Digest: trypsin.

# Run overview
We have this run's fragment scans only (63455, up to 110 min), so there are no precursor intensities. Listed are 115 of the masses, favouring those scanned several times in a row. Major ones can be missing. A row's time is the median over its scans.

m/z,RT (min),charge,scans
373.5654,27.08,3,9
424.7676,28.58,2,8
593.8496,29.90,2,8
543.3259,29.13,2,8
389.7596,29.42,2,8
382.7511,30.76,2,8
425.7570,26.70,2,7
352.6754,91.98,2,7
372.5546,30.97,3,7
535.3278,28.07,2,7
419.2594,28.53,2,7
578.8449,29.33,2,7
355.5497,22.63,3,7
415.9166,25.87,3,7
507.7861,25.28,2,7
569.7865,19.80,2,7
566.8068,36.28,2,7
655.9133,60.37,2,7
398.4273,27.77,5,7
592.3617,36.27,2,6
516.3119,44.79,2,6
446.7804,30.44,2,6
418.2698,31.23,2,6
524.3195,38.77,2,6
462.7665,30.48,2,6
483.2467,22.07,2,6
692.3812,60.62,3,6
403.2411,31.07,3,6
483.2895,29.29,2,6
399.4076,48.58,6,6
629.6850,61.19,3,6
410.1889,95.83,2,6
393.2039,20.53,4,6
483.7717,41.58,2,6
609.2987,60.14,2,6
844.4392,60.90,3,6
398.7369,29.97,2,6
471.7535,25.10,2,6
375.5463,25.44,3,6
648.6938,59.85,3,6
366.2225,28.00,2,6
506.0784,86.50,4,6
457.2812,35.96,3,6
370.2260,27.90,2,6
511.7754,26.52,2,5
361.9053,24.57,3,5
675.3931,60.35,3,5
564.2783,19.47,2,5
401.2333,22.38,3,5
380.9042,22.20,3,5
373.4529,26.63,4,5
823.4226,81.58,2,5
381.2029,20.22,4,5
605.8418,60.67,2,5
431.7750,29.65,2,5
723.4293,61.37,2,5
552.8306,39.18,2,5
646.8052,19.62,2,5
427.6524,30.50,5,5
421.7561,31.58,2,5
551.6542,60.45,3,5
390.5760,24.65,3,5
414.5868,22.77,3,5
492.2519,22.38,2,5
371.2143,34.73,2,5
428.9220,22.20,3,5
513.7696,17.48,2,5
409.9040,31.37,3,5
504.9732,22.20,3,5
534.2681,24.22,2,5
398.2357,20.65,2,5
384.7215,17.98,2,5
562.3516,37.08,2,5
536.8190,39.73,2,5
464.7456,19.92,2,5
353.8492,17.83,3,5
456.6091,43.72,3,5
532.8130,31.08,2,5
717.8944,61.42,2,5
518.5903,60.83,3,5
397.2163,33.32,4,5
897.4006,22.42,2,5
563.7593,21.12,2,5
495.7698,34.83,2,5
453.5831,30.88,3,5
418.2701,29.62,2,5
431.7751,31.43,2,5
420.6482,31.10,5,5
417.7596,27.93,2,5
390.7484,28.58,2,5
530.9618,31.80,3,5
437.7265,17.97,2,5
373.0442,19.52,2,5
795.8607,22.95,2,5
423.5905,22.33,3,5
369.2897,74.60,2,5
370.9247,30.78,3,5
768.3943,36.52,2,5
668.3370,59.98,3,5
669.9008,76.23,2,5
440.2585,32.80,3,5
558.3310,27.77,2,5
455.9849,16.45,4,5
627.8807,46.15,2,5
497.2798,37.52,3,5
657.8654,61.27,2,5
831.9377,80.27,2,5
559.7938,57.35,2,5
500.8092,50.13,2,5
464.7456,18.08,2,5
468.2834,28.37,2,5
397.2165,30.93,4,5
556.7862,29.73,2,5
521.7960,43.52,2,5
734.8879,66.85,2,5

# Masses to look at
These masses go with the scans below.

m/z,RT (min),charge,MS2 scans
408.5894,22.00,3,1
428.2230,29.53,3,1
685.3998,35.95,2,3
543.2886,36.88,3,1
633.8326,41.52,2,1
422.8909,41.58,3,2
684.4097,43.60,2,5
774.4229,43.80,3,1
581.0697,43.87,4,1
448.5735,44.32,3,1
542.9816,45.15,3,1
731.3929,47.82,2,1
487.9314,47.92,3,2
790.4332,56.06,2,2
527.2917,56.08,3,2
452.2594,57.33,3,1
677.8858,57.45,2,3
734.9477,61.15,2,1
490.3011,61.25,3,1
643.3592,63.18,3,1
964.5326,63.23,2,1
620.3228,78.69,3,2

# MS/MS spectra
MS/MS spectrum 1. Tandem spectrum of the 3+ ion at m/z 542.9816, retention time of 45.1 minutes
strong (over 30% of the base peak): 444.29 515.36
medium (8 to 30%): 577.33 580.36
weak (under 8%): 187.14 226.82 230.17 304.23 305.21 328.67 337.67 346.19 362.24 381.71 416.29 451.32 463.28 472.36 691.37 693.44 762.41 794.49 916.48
Interpreted peaks:
| m/z | ion |
|---|---|
| 305.21 | whole tag |
| 362.24 | b1+ |
| 451.32 | y1+ |
| 463.28 | b2+ |
| 577.33 | b3+ |
| 580.36 | y2+ |
| 691.37 | b4+ |
| 693.44 | y3+ |
| 762.41 | b5+ |
| 794.49 | y4+ |
| 916.48 | b7-H2O+ |
Possible sequences:
  (+304.21)-GTNNAATLEK(+304.21) - 99%

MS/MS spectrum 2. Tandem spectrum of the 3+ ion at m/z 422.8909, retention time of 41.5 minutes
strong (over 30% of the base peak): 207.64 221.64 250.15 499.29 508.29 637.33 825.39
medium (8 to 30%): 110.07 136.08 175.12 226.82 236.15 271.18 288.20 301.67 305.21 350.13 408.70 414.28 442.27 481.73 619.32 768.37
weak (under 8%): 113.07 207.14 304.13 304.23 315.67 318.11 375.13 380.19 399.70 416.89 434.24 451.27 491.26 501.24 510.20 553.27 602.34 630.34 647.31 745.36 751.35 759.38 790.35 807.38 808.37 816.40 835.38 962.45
Interpreted peaks:
| m/z | ion |
|---|---|
| 110.07 | imm(H) |
| 136.08 | imm(Y) |
| 175.12 | y1+ |
| 221.64 | b1++ |
| 250.15 | b2++ |
| 271.18 | y2-NH3+ |
| 288.20 | y2+ |
| 305.21 | whole tag |
| 315.67 | b3++ |
| 318.11 | int(GME) |
| 350.13 | int(EGY) |
| 375.13 | int(GMEG) |
| 380.19 | b4++ |
| 399.70 | b5-H2O++ |
| 408.70 | b5++ |
| 414.28 | a1+ |
| 416.89 | precursor-H2O+++ |
| 434.24 | y3-NH3+ |
| 442.27 | b1+ |
| 451.27 | y3+ |
| 491.26 | y4-NH3+ |
| 499.29 | b2+ |
| 508.29 | y4+ |
| 602.34 | a3+ |
| 619.32 | y5-H2O+ |
| 630.34 | b3+ |
| 637.33 | y5+ |
| 751.35 | y6-NH3+ |
| 759.38 | b4+ |
| 768.37 | y6+ |
| 807.38 | y7-H2O+ |
| 808.37 | y7-NH3+ |
| 816.40 | b5+ |
| 825.39 | y7+ |
Possible sequences:
  (+304.21)-HGMEGYIR - 99%

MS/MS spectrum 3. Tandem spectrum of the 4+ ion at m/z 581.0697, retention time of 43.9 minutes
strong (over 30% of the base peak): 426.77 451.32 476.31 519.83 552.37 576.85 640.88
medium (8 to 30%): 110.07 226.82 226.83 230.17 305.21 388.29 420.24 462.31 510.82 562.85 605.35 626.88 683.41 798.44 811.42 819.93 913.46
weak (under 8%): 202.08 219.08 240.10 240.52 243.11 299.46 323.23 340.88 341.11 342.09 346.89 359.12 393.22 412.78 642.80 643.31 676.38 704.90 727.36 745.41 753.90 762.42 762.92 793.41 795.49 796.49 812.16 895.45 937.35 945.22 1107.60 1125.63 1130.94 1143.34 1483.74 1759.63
Interpreted peaks:
| m/z | ion |
|---|---|
| 202.08 | int(SN) |
| 243.11 | int(NQ) |
| 305.21 | whole tag |
| 359.12 | int(QDD) |
| 420.24 | b1+ |
| 426.77 | b2++ |
| 451.32 | y1+ |
| 476.31 | b3++ |
| 510.82 | b4-H2O++ |
| 519.83 | b4++ |
| 552.37 | y2+ |
| 576.85 | b5++ |
| 640.88 | b6++ |
| 683.41 | y3+ |
| 704.90 | b7++ |
| 753.90 | b8-NH3++ |
| 762.42 | b8++ |
| 762.92 | b8++ isotope |
| 798.44 | y4+ |
| 811.42 | b9-NH3++ |
| 819.93 | b9++ |
| 895.45 | y5-H2O+ |
| 913.46 | y5+ |
Possible sequences:
  (+304.21)-DK(+304.21)VSNQQDDMTK(+304.21) - 99%

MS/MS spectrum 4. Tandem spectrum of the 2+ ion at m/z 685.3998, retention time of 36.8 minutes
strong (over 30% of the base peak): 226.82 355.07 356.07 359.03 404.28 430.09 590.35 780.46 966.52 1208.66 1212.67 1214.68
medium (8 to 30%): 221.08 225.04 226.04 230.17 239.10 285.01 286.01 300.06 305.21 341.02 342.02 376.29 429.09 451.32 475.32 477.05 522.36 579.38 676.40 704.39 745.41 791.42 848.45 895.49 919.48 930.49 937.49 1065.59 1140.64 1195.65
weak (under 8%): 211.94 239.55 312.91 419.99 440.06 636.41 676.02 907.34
Interpreted peaks:
| m/z | ion |
|---|---|
| 305.21 | whole tag |
| 376.29 | a1+ |
| 404.28 | b1+ |
| 451.32 | y1+ |
| 475.32 | b2+ |
| 522.36 | y2+ |
| 579.38 | y3+ |
| 590.35 | b3+ |
| 676.40 | precursor-H2O++ |
| 704.39 | b4+ |
| 780.46 | y5+ |
| 791.42 | b5+ |
| 848.45 | b6+ |
| 895.49 | y6+ |
| 919.48 | b7+ |
| 966.52 | y7+ |
Possible sequences:
  (+304.21)-VADNSGAK(+304.21) - 99%

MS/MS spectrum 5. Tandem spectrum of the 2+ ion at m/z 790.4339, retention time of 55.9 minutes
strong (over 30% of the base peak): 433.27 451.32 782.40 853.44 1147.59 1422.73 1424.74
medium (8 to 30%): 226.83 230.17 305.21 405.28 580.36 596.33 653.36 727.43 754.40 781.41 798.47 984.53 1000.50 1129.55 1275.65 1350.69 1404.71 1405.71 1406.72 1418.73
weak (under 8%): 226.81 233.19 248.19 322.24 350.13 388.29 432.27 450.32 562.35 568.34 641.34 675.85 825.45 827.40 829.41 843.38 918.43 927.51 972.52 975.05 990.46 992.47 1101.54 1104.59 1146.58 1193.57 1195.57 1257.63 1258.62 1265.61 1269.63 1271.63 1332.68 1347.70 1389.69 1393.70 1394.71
Interpreted peaks:
| m/z | ion |
|---|---|
| 305.21 | whole tag |
| 350.13 | int(YGE) |
| 405.28 | a1+ |
| 433.27 | b1+ |
| 451.32 | y1+ |
| 562.35 | y2-H2O+ |
| 568.34 | a2+ |
| 580.36 | y2+ |
| 596.33 | b2+ |
| 653.36 | b3+ |
| 727.43 | y3+ |
| 754.40 | a4+ |
| 782.40 | b4+ |
| 798.47 | y4+ |
| 853.44 | b5+ |
| 927.51 | y5+ |
| 984.53 | y6+ |
| 1000.50 | b6+ |
| 1101.54 | a7+ |
| 1129.55 | b7+ |
| 1147.59 | y7+ |
Possible sequences:
  (+304.21)-QYGEAFEK(+304.21) - 99%

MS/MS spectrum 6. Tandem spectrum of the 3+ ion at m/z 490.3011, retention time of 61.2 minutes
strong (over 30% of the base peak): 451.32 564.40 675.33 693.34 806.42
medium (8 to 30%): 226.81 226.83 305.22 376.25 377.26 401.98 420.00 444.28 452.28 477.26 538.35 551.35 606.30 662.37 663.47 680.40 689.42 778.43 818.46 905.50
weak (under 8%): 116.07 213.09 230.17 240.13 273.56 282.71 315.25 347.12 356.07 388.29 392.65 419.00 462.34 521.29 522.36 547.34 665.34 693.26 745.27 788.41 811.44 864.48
Interpreted peaks:
| m/z | ion |
|---|---|
| 282.71 | y2++ |
| 305.22 | whole tag |
| 451.32 | y1+ |
| 477.26 | b2+ |
| 564.40 | y2+ |
| 606.30 | b3+ |
| 663.47 | y3+ |
| 665.34 | a4+ |
| 675.33 | b4-H2O+ |
| 693.34 | b4+ |
| 778.43 | a5+ |
| 788.41 | b5-H2O+ |
| 806.42 | b5+ |
| 905.50 | b6+ |
Possible sequences:
  (+304.21)-GDESLVIK(+304.21) - 98%

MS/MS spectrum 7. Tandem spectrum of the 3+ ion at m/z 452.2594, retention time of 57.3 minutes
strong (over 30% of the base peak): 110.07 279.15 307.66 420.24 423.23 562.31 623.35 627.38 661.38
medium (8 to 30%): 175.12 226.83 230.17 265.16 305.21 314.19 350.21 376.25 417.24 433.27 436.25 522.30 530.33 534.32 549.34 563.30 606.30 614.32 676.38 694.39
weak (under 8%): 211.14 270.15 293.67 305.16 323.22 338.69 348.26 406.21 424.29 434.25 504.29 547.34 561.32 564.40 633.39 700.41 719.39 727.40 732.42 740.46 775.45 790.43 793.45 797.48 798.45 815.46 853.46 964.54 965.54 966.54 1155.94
Interpreted peaks:
| m/z | ion |
|---|---|
| 175.12 | y1+ |
| 265.16 | y7+++ |
| 305.16 | y2-NH3+ |
| 305.21 | whole tag |
| 338.69 | y6-H2O++ |
| 348.26 | a1+ |
| 376.25 | b1+ |
| 406.21 | y3-NH3+ |
| 423.23 | y3+ |
| 433.27 | b2+ |
| 504.29 | y4-H2O+ |
| 522.30 | y4+ |
| 534.32 | a3+ |
| 562.31 | b3+ |
| 623.35 | y5+ |
| 633.39 | a4+ |
| 661.38 | b4+ |
| 676.38 | y6-H2O+ |
| 694.39 | y6+ |
| 732.42 | b5+ |
| 775.45 | y7-H2O+ |
| 793.45 | y7+ |
| 815.46 | b6-H2O+ |
Possible sequences:
  (+304.21)-AGEVATVTFR - 99%
Likely co-fragmented peptide: (+304.21)-DHGIPILER (3+), giving y3+ 417.24, y4+ 530.33, b3+ 614.32, y5+ 627.38, b4+ 727.40, y6+ 740.46, y7+ 797.48

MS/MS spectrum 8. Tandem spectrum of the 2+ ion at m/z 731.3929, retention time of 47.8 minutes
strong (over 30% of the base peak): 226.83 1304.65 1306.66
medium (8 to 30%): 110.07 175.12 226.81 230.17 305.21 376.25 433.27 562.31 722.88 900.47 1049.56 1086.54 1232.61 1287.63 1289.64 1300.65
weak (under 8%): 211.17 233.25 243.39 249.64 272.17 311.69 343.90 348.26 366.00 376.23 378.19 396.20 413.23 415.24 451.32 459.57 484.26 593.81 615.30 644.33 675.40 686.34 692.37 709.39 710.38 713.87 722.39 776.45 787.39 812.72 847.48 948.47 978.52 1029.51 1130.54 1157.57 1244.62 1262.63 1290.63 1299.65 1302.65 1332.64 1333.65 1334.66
Interpreted peaks:
| m/z | ion |
|---|---|
| 110.07 | imm(H) |
| 175.12 | y1+ |
| 305.21 | whole tag |
| 348.26 | a1+ |
| 376.25 | b1+ |
| 396.20 | y3-NH3+ |
| 413.23 | y3+ |
| 433.27 | b2+ |
| 484.26 | y4+ |
| 562.31 | b3+ |
| 593.81 | b9++ |
| 615.30 | y5+ |
| 644.33 | b10++ |
| 675.40 | b4+ |
| 686.34 | y6+ |
| 722.39 | precursor-H2O++ |
| 722.88 | precursor-NH3++ |
| 776.45 | b5+ |
| 787.39 | y7+ |
| 847.48 | b6+ |
| 900.47 | y8+ |
| 978.52 | b7+ |
| 1029.51 | y9+ |
| 1049.56 | b8+ |
| 1086.54 | y10+ |
Possible sequences:
  (+304.21)-AGEITAMAHTR - 99%

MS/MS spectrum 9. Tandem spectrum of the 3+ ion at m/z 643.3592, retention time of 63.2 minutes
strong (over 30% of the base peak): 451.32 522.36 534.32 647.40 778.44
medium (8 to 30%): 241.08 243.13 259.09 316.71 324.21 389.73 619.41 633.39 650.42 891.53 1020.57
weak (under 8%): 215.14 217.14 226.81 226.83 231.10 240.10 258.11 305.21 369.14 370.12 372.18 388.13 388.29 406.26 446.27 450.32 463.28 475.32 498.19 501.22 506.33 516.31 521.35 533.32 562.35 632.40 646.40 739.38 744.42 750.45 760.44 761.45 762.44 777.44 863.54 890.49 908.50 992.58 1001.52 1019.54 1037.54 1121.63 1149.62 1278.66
Interpreted peaks:
| m/z | ion |
|---|---|
| 215.14 | int(LE-CO) |
| 231.10 | int(EE-CO) |
| 240.10 | int(EQ-H2O) |
| 241.08 | int(EE-H2O) |
| 243.13 | int(LE) |
| 258.11 | int(EQ) |
| 259.09 | int(EE) |
| 305.21 | whole tag |
| 370.12 | int(EEE-H2O) |
| 372.18 | int(LEE) |
| 388.13 | int(EEE) |
| 406.26 | b1+ |
| 451.32 | y1+ |
| 501.22 | int(LEEE) |
| 506.33 | a2+ |
| 516.31 | b2-H2O+ |
| 522.36 | y2+ |
| 534.32 | b2+ |
| 619.41 | a3+ |
| 632.40 | y3-H2O+ |
| 633.39 | y3-NH3+ |
| 647.40 | b3+ |
| 650.42 | y3+ |
| 750.45 | a4+ |
| 760.44 | b4-H2O+ |
| 761.45 | y4-H2O+ |
| 762.44 | y4-NH3+ |
| 778.44 | b4+ |
| 863.54 | a5+ |
| 890.49 | y5-H2O+ |
| 891.53 | b5+ |
| 908.50 | y5+ |
| 992.58 | a6+ |
| 1020.57 | b6+ |
| 1037.54 | y6+ |
| 1121.63 | a7+ |
| 1149.62 | b7+ |
| 1278.66 | b8+ |
Possible sequences:
  (+304.21)-TQLMLEEEQAK(+304.21) - 99%

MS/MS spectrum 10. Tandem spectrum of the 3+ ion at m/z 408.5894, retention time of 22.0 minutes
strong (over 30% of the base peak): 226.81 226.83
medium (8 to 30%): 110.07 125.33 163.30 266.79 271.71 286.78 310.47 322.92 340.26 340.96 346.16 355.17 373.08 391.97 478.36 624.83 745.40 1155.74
Interpreted peaks: -
Possible sequences: unknown

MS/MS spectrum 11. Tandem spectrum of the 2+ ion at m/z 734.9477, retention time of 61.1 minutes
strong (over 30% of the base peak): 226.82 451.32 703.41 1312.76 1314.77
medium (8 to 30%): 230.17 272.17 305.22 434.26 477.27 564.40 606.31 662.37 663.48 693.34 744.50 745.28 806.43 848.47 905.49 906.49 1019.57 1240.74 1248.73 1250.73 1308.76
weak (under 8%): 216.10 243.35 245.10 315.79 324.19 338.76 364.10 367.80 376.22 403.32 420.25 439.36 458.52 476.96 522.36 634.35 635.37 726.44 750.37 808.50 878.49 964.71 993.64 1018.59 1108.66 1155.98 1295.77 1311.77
The same neutral mass as scan 6, in a different charge state and at about the same time. The peaks in common include scan 6's b2+, b3+, b4+, b5+, b6+, y1+, y2+ and y3+.
Interpreted peaks:
| m/z | ion |
|---|---|
| 305.22 | whole tag |
| 451.32 | y1+ |
| 477.27 | b2+ |
| 564.40 | y2+ |
| 606.31 | b3+ |
| 663.48 | y3+ |
| 693.34 | b4+ |
| 726.44 | precursor-NH3++ |
| 806.43 | b5+ |
| 905.49 | b6+ |
| 906.49 | b6+ isotope |
| 1018.59 | b7+ |
Possible sequences:
  (+304.21)-GDESLVIK(+304.21) - 98%

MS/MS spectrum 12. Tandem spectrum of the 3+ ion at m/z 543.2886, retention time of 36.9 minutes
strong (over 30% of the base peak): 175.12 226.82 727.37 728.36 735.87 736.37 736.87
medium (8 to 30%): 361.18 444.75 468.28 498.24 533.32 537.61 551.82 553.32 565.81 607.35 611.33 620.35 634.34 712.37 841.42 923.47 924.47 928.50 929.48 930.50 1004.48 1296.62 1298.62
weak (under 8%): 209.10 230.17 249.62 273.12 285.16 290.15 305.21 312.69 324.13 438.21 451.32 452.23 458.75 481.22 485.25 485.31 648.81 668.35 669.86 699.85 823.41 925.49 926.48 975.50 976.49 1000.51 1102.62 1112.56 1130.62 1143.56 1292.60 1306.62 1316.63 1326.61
Interpreted peaks:
| m/z | ion |
|---|---|
| 175.12 | y1+ |
| 249.62 | y4++ |
| 273.12 | y2-NH3+ |
| 290.15 | y2+ |
| 305.21 | whole tag |
| 312.69 | b2++ |
| 324.13 | int(HAD) |
| 361.18 | y3+ |
| 458.75 | b4++ |
| 468.28 | b1+ |
| 481.22 | y4-NH3+ |
| 498.24 | y4+ |
| 537.61 | precursor-NH3+++ |
| 565.81 | b6++ |
| 607.35 | b2-NH3+ |
| 611.33 | y5+ |
| 634.34 | b7++ |
| 669.86 | b8++ |
| 712.37 | y6+ |
| 823.41 | y7-H2O+ |
| 841.42 | y7+ |
| 1000.51 | b5-NH3+ |
| 1004.48 | y8+ |
| 1102.62 | a6+ |
| 1130.62 | b6+ |
| 1143.56 | y9-NH3+ |
Possible sequences:
  (+304.21)-YRYETLHADR - 99%

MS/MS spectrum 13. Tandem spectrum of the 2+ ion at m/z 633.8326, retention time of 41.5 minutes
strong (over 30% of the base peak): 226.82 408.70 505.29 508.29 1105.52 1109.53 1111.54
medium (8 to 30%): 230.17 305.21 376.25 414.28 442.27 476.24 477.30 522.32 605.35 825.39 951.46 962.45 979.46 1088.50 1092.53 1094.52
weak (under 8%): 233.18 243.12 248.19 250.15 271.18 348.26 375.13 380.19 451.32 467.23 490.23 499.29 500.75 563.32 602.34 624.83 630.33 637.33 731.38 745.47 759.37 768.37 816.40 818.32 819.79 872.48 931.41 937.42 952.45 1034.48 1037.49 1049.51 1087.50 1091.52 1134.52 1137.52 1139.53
The same neutral mass as scan 2, at another charge and at about the same time. The peaks in common include that scan's b4+, b4++, b5+, b5++, y4+, y5+, y6+ and y7+.
Interpreted peaks:
| m/z | ion |
|---|---|
| 271.18 | y2-NH3+ |
| 305.21 | whole tag |
| 375.13 | int(GMEG) |
| 380.19 | b4++ |
| 408.70 | b5++ |
| 414.28 | a1+ |
| 442.27 | b1+ |
| 490.23 | b6++ |
| 499.29 | b2+ |
| 508.29 | y4+ |
| 602.34 | a3+ |
| 624.83 | precursor-H2O++ |
| 630.33 | b3+ |
| 637.33 | y5+ |
| 731.38 | a4+ |
| 759.37 | b4+ |
| 768.37 | y6+ |
| 816.40 | b5+ |
| 825.39 | y7+ |
| 951.46 | a6+ |
| 979.46 | b6+ |
| 1092.53 | b7+ |
Possible sequences:
  (+304.21)-HGMEGYIR - 99%

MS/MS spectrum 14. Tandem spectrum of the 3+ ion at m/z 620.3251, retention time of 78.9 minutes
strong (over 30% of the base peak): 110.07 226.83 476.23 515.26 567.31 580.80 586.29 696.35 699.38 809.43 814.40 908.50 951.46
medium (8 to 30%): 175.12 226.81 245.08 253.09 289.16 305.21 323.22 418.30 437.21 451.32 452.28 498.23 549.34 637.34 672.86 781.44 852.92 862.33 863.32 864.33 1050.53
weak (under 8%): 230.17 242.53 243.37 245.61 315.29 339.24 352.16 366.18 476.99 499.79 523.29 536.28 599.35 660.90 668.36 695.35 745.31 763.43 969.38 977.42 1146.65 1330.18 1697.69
Interpreted peaks:
| m/z | ion |
|---|---|
| 110.07 | imm(H) |
| 175.12 | y1+ |
| 245.08 | int(DE) |
| 253.09 | int(HD) |
| 289.16 | y2+ |
| 305.21 | whole tag |
| 352.16 | int(VHD) |
| 366.18 | int(HDL) |
| 437.21 | int(HDLA) |
| 452.28 | b1+ |
| 476.23 | y8++ |
| 498.23 | y4-NH3+ |
| 515.26 | y4+ |
| 523.29 | b6++ |
| 567.31 | b2+ |
| 580.80 | b7++ |
| 586.29 | y5+ |
| 637.34 | b8++ |
| 668.36 | a3+ |
| 672.86 | b9++ |
| 696.35 | b3+ |
| 699.38 | y6+ |
| 781.44 | a4+ |
| 809.43 | b4+ |
| 814.40 | y7+ |
| 908.50 | b5+ |
| 951.46 | y8+ |
| 1050.53 | y9+ |
Possible sequences:
  (+304.21)-FDEIVHDLAPENR - 99%

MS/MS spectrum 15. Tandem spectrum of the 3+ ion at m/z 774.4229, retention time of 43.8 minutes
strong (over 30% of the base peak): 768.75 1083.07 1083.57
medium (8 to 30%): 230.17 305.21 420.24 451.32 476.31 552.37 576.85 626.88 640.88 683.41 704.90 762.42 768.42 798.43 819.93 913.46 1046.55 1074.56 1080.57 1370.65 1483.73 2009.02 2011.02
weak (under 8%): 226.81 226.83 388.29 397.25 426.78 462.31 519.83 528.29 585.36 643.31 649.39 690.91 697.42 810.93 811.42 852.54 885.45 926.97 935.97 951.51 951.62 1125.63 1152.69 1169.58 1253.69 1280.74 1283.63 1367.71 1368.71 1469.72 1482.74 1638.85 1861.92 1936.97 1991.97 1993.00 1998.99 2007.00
Same neutral mass as scan 3, at another charge and at about the same time. Recurring here: that scan's b7++, b8++, b9++, y1+, y2+, y3+, y4+ and y5+.
Interpreted peaks:
| m/z | ion |
|---|---|
| 305.21 | whole tag |
| 420.24 | b1+ |
| 426.78 | b2++ |
| 451.32 | y1+ |
| 476.31 | b3++ |
| 519.83 | b4++ |
| 552.37 | y2+ |
| 576.85 | b5++ |
| 640.88 | b6++ |
| 683.41 | y3+ |
| 704.90 | b7++ |
| 762.42 | b8++ |
| 768.42 | precursor-H2O+++ |
| 768.75 | precursor-NH3+++ |
| 798.43 | y4+ |
| 810.93 | b9-H2O++ |
| 811.42 | b9-NH3++ |
| 819.93 | b9++ |
| 852.54 | b2+ |
| 885.45 | b10++ |
| 913.46 | y5+ |
| 926.97 | b11-H2O++ |
| 935.97 | b11++ |
| 951.51 | y11++ |
| 951.62 | b3+ |
| 1152.69 | b5+ |
| 1169.58 | y7+ |
| 1280.74 | b6+ |
| 1283.63 | y8+ |
| 1370.65 | y9+ |
| 1469.72 | y10+ |
| 1638.85 | b9+ |
Possible sequences:
  (+304.21)-DK(+304.21)VSNQQDDMTK(+304.21) - 99%

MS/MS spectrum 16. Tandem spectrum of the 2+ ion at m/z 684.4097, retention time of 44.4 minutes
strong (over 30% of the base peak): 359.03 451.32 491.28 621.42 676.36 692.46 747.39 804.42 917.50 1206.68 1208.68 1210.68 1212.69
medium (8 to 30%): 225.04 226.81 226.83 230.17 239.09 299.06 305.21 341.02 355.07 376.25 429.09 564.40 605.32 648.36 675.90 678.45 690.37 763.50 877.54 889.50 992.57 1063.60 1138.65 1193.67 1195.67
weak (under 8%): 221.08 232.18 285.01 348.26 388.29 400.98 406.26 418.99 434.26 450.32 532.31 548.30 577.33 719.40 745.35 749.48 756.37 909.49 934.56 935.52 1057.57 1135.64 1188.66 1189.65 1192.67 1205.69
Interpreted peaks:
| m/z | ion |
|---|---|
| 305.21 | whole tag |
| 348.26 | a1+ |
| 376.25 | b1+ |
| 451.32 | y1+ |
| 491.28 | b2+ |
| 564.40 | y2+ |
| 577.33 | a3+ |
| 605.32 | b3+ |
| 621.42 | y3+ |
| 648.36 | a4+ |
| 675.90 | precursor-NH3++ |
| 676.36 | b4+ |
| 692.46 | y4+ |
| 719.40 | a5+ |
| 747.39 | b5+ |
| 763.50 | y5+ |
| 804.42 | b6+ |
| 877.54 | y6+ |
| 889.50 | a7+ |
| 917.50 | b7+ |
| 992.57 | y7+ |
Possible sequences:
  (+304.21)-ADNAAGIK(+304.21) - 99%
Likely co-fragmented peptide: (+304.21)-ENAANIK(+304.21) (2+), giving b2+ 548.30, y3+ 678.45, b4+ 690.37, y4+ 749.48, y6+ 934.56

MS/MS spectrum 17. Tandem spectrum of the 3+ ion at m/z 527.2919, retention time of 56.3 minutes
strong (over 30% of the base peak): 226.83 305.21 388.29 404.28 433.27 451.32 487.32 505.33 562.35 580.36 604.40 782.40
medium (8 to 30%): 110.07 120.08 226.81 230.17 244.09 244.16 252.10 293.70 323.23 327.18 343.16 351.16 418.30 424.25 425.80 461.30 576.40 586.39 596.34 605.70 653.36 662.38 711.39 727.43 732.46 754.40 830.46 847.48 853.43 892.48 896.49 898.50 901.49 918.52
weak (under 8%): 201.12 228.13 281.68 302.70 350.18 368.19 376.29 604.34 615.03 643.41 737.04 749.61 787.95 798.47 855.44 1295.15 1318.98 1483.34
The same neutral mass as scan 5, in a different charge state and at about the same time. Recurring here: scan 5's b2+, b3+, b4+, b5+, y1+, y2+, y3+ and y4+.
Interpreted peaks:
| m/z | ion |
|---|---|
| 120.08 | imm(F) |
| 281.68 | y2-H2O++ |
| 305.21 | whole tag |
| 433.27 | b1+ |
| 451.32 | y1+ |
| 562.35 | y2-H2O+ |
| 580.36 | y2+ |
| 596.34 | b2+ |
| 653.36 | b3+ |
| 727.43 | y3+ |
| 754.40 | a4+ |
| 782.40 | b4+ |
| 798.47 | y4+ |
| 853.43 | b5+ |
Possible sequences:
  (+304.21)-QYGEAFEK(+304.21) - 99%

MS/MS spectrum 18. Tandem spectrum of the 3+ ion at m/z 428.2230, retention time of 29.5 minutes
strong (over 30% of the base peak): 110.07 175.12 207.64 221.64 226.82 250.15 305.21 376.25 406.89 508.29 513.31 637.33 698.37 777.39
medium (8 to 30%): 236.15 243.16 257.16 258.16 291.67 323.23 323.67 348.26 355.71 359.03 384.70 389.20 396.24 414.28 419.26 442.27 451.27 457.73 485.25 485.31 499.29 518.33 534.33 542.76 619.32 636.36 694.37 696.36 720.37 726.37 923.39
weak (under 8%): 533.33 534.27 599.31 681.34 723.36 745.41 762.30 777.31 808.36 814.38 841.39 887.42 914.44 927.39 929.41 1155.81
Relative to scan 2, the neutral mass is about 16.00 Da heavier. Recurring here: that scan's b1+, b1++, b2+, b2++, y1+, y3+, y4+ and y5+. Shifted by that mass, divided by the ion's charge: that scan's b3++ to 323.67, y7+ to 841.39.
Interpreted peaks:
| m/z | ion |
|---|---|
| 110.07 | imm(H) |
| 175.12 | y1+ |
| 221.64 | b1++ |
| 250.15 | b2++ |
| 305.21 | whole tag |
| 323.67 | b3++ |
| 406.89 | precursor-CH4SO+++ |
| 414.28 | a1+ |
| 442.27 | b1+ |
| 451.27 | y3+ |
| 499.29 | b2+ |
| 508.29 | y4+ |
| 619.32 | y5-H2O+ |
| 637.33 | y5+ |
| 720.37 | y6-CH4SO+ |
| 777.39 | y7-CH4SO+ |
| 814.38 | b5-H2O+ |
| 841.39 | y7+ |
Possible sequences:
  (+304.21)-HGM(+15.99)EGYIR - 99%

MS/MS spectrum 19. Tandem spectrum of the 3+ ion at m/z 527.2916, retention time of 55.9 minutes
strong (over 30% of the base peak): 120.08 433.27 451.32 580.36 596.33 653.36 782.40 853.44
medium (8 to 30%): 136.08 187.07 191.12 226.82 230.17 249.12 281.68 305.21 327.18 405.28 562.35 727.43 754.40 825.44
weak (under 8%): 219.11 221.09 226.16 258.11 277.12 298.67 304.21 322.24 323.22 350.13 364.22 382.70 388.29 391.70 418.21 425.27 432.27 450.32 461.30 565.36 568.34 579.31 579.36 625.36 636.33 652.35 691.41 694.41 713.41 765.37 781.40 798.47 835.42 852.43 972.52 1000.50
Same neutral mass as scan 5, in a different charge state and at about the same time. The peaks in common include scan 5's b3+, b4+, b5+, b6+, y1+, y2+, y3+ and y4+.
Interpreted peaks:
| m/z | ion |
|---|---|
| 120.08 | imm(F) |
| 136.08 | imm(Y) |
| 187.07 | int(GE) |
| 191.12 | int(AF-CO) |
| 219.11 | int(AF) |
| 221.09 | int(YG) |
| 226.16 | y1++ |
| 249.12 | int(FE-CO) |
| 258.11 | int(GEA) |
| 277.12 | int(FE) |
| 281.68 | y2-H2O++ |
| 305.21 | whole tag |
| 350.13 | int(YGE) |
| 364.22 | y3++ |
| 405.28 | a1+ |
| 433.27 | b1+ |
| 451.32 | y1+ |
| 562.35 | y2-H2O+ |
| 568.34 | a2+ |
| 579.31 | b2-NH3+ |
| 580.36 | y2+ |
| 596.33 | b2+ |
| 625.36 | a3+ |
| 636.33 | b3-NH3+ |
| 653.36 | b3+ |
| 727.43 | y3+ |
| 754.40 | a4+ |
| 765.37 | b4-NH3+ |
| 782.40 | b4+ |
| 798.47 | y4+ |
| 825.44 | a5+ |
| 835.42 | b5-H2O+ |
| 853.44 | b5+ |
| 1000.50 | b6+ |
Possible sequences:
  (+304.21)-QYGEAFEK(+304.21) - 99%

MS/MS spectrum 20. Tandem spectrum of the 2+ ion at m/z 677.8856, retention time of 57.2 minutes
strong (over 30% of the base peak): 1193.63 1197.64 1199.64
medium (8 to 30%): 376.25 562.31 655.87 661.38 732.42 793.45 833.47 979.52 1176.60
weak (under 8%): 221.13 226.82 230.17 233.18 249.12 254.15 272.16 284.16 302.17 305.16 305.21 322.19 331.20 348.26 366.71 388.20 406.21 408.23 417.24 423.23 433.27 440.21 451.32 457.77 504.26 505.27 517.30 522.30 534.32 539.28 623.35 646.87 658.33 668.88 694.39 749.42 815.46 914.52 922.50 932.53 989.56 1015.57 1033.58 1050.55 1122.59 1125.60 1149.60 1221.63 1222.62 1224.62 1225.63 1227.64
The same neutral mass as scan 7, in a different charge state and at about the same time. The peaks in common include that scan's b3+, b4+, b5+, y3+, y4+, y5+, y6+ and y7+.
Interpreted peaks:
| m/z | ion |
|---|---|
| 254.15 | int(VAT-H2O) |
| 272.16 | int(VAT) |
| 284.16 | int(TVT-H2O) |
| 302.17 | int(TVT) |
| 305.16 | y2-NH3+ |
| 305.21 | whole tag |
| 322.19 | y2+ |
| 348.26 | a1+ |
| 376.25 | b1+ |
| 406.21 | y3-NH3+ |
| 423.23 | y3+ |
| 433.27 | b2+ |
| 505.27 | y4-NH3+ |
| 522.30 | y4+ |
| 534.32 | a3+ |
| 562.31 | b3+ |
| 623.35 | y5+ |
| 661.38 | b4+ |
| 668.88 | precursor-H2O++ |
| 694.39 | y6+ |
| 732.42 | b5+ |
| 793.45 | y7+ |
| 815.46 | b6-H2O+ |
| 833.47 | b6+ |
| 914.52 | b7-H2O+ |
| 922.50 | y8+ |
| 932.53 | b7+ |
| 979.52 | y9+ |
| 1015.57 | b8-H2O+ |
| 1033.58 | b8+ |
Possible sequences:
  (+304.21)-AGEVATVTFR - 99%

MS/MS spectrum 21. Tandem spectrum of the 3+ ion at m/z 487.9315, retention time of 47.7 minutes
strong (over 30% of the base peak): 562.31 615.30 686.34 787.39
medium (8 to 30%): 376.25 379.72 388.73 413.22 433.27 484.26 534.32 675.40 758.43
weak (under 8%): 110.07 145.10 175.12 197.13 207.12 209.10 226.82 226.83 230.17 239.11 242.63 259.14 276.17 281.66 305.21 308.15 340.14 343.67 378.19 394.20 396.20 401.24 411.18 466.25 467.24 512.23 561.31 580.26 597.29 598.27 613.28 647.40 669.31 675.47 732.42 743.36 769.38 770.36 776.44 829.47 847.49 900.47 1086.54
Same neutral mass as scan 8, at another charge and at about the same time. The peaks in common include that scan's y1+, y3+, y4+, y5+, y6+, y7+, y8+ and y10+.
Interpreted peaks:
| m/z | ion |
|---|---|
| 110.07 | imm(H) |
| 175.12 | y1+ |
| 207.12 | y3++ |
| 209.10 | int(AH) |
| 239.11 | int(HT) |
| 242.63 | y4++ |
| 259.14 | y2-NH3+ |
| 276.17 | y2+ |
| 305.21 | whole tag |
| 308.15 | y5++ |
| 340.14 | int(MAH) |
| 343.67 | y6++ |
| 376.25 | b1+ |
| 394.20 | y7++ |
| 396.20 | y3-NH3+ |
| 411.18 | int(AMAH) |
| 413.22 | y3+ |
| 433.27 | b2+ |
| 466.25 | y4-H2O+ |
| 467.24 | y4-NH3+ |
| 484.26 | y4+ |
| 534.32 | a3+ |
| 562.31 | b3+ |
| 597.29 | y5-H2O+ |
| 598.27 | y5-NH3+ |
| 615.30 | y5+ |
| 647.40 | a4+ |
| 669.31 | y6-NH3+ |
| 675.40 | b4+ |
| 686.34 | y6+ |
| 758.43 | b5-H2O+ |
| 769.38 | y7-H2O+ |
| 770.36 | y7-NH3+ |
| 776.44 | b5+ |
| 787.39 | y7+ |
| 829.47 | b6-H2O+ |
| 847.49 | b6+ |
| 900.47 | y8+ |
| 1086.54 | y10+ |
Possible sequences:
  (+304.21)-AGEITAMAHTR - 99%

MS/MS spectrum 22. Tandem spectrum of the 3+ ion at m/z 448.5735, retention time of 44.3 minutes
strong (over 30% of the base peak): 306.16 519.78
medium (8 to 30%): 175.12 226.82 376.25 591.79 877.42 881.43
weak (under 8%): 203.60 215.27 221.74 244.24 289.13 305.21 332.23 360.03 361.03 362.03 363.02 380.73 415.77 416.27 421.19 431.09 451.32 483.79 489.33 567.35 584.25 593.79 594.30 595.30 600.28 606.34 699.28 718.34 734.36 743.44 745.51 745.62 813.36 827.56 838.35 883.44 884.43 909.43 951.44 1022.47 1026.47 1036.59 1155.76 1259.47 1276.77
Interpreted peaks:
| m/z | ion |
|---|---|
| 175.12 | y1+ |
| 289.13 | y2-NH3+ |
| 305.21 | whole tag |
| 306.16 | y2+ |
| 376.25 | b1+ |
| 380.73 | b4++ |
| 421.19 | y3+ |
| 489.33 | b2+ |
| 519.78 | b6++ |
| 584.25 | y4+ |
| 699.28 | y5+ |
| 743.44 | b4-NH3+ |
| 838.35 | y6-NH3+ |
| 951.44 | y7-NH3+ |
Possible sequences:
  (+304.21)-ALRDYDMR - 99%

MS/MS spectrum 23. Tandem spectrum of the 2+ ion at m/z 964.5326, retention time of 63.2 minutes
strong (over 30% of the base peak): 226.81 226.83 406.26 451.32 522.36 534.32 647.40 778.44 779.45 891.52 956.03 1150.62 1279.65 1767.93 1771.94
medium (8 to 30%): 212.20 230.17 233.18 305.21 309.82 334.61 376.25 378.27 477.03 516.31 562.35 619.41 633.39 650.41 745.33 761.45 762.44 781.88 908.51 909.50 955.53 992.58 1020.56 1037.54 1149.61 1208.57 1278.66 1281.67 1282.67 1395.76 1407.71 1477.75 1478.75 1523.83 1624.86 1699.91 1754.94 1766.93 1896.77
The same neutral mass as scan 9, at another charge and at about the same time. Recurring here: that scan's b6+, b7+, b8+, y1+, y2+, y3+, y5+ and y6+.
Interpreted peaks:
| m/z | ion |
|---|---|
| 305.21 | whole tag |
| 378.27 | a1+ |
| 406.26 | b1+ |
| 451.32 | y1+ |
| 516.31 | b2-H2O+ |
| 522.36 | y2+ |
| 534.32 | b2+ |
| 619.41 | a3+ |
| 633.39 | y3-NH3+ |
| 647.40 | b3+ |
| 650.41 | y3+ |
| 761.45 | y4-H2O+ |
| 762.44 | y4-NH3+ |
| 778.44 | b4+ |
| 779.45 | y4+ |
| 891.52 | b5+ |
| 908.51 | y5+ |
| 909.50 | y5+ isotope |
| 955.53 | precursor-H2O++ |
| 956.03 | precursor-NH3++ |
| 992.58 | a6+ |
| 1020.56 | b6+ |
| 1037.54 | y6+ |
| 1149.61 | b7+ |
| 1150.62 | y7+ |
| 1278.66 | b8+ |
| 1281.67 | y8+ |
| 1282.67 | y8+ isotope |
| 1477.75 | b10+ |
| 1478.75 | b10+ isotope |
Possible sequences:
  (+304.21)-TQLMLEEEQAK(+304.21) - 99%

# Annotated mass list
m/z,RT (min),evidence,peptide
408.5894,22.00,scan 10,unlabelled
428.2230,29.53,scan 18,(+304.21)-HGM(+15.99)EGYIR
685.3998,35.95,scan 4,(+304.21)-VADNSGAK(+304.21)
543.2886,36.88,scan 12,(+304.21)-YRYETLHADR
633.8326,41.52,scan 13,(+304.21)-HGMEGYIR
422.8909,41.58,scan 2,(+304.21)-HGMEGYIR
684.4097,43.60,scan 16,(+304.21)-ADNAAGIK(+304.21)
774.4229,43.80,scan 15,(+304.21)-DK(+304.21)VSNQQDDMTK(+304.21)
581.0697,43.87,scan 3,(+304.21)-DK(+304.21)VSNQQDDMTK(+304.21)
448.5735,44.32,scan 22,(+304.21)-ALRDYDMR
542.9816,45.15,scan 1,(+304.21)-GTNNAATLEK(+304.21)
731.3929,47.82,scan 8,(+304.21)-AGEITAMAHTR
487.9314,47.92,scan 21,(+304.21)-AGEITAMAHTR
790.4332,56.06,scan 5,(+304.21)-QYGEAFEK(+304.21)
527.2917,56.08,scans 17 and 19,(+304.21)-QYGEAFEK(+304.21)
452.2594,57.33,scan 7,(+304.21)-AGEVATVTFR
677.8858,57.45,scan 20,(+304.21)-AGEVATVTFR
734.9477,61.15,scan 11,(+304.21)-GDESLVIK(+304.21)
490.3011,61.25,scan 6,(+304.21)-GDESLVIK(+304.21)
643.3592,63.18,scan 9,(+304.21)-TQLMLEEEQAK(+304.21)
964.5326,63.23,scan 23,(+304.21)-TQLMLEEEQAK(+304.21)
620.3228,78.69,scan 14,(+304.21)-FDEIVHDLAPENR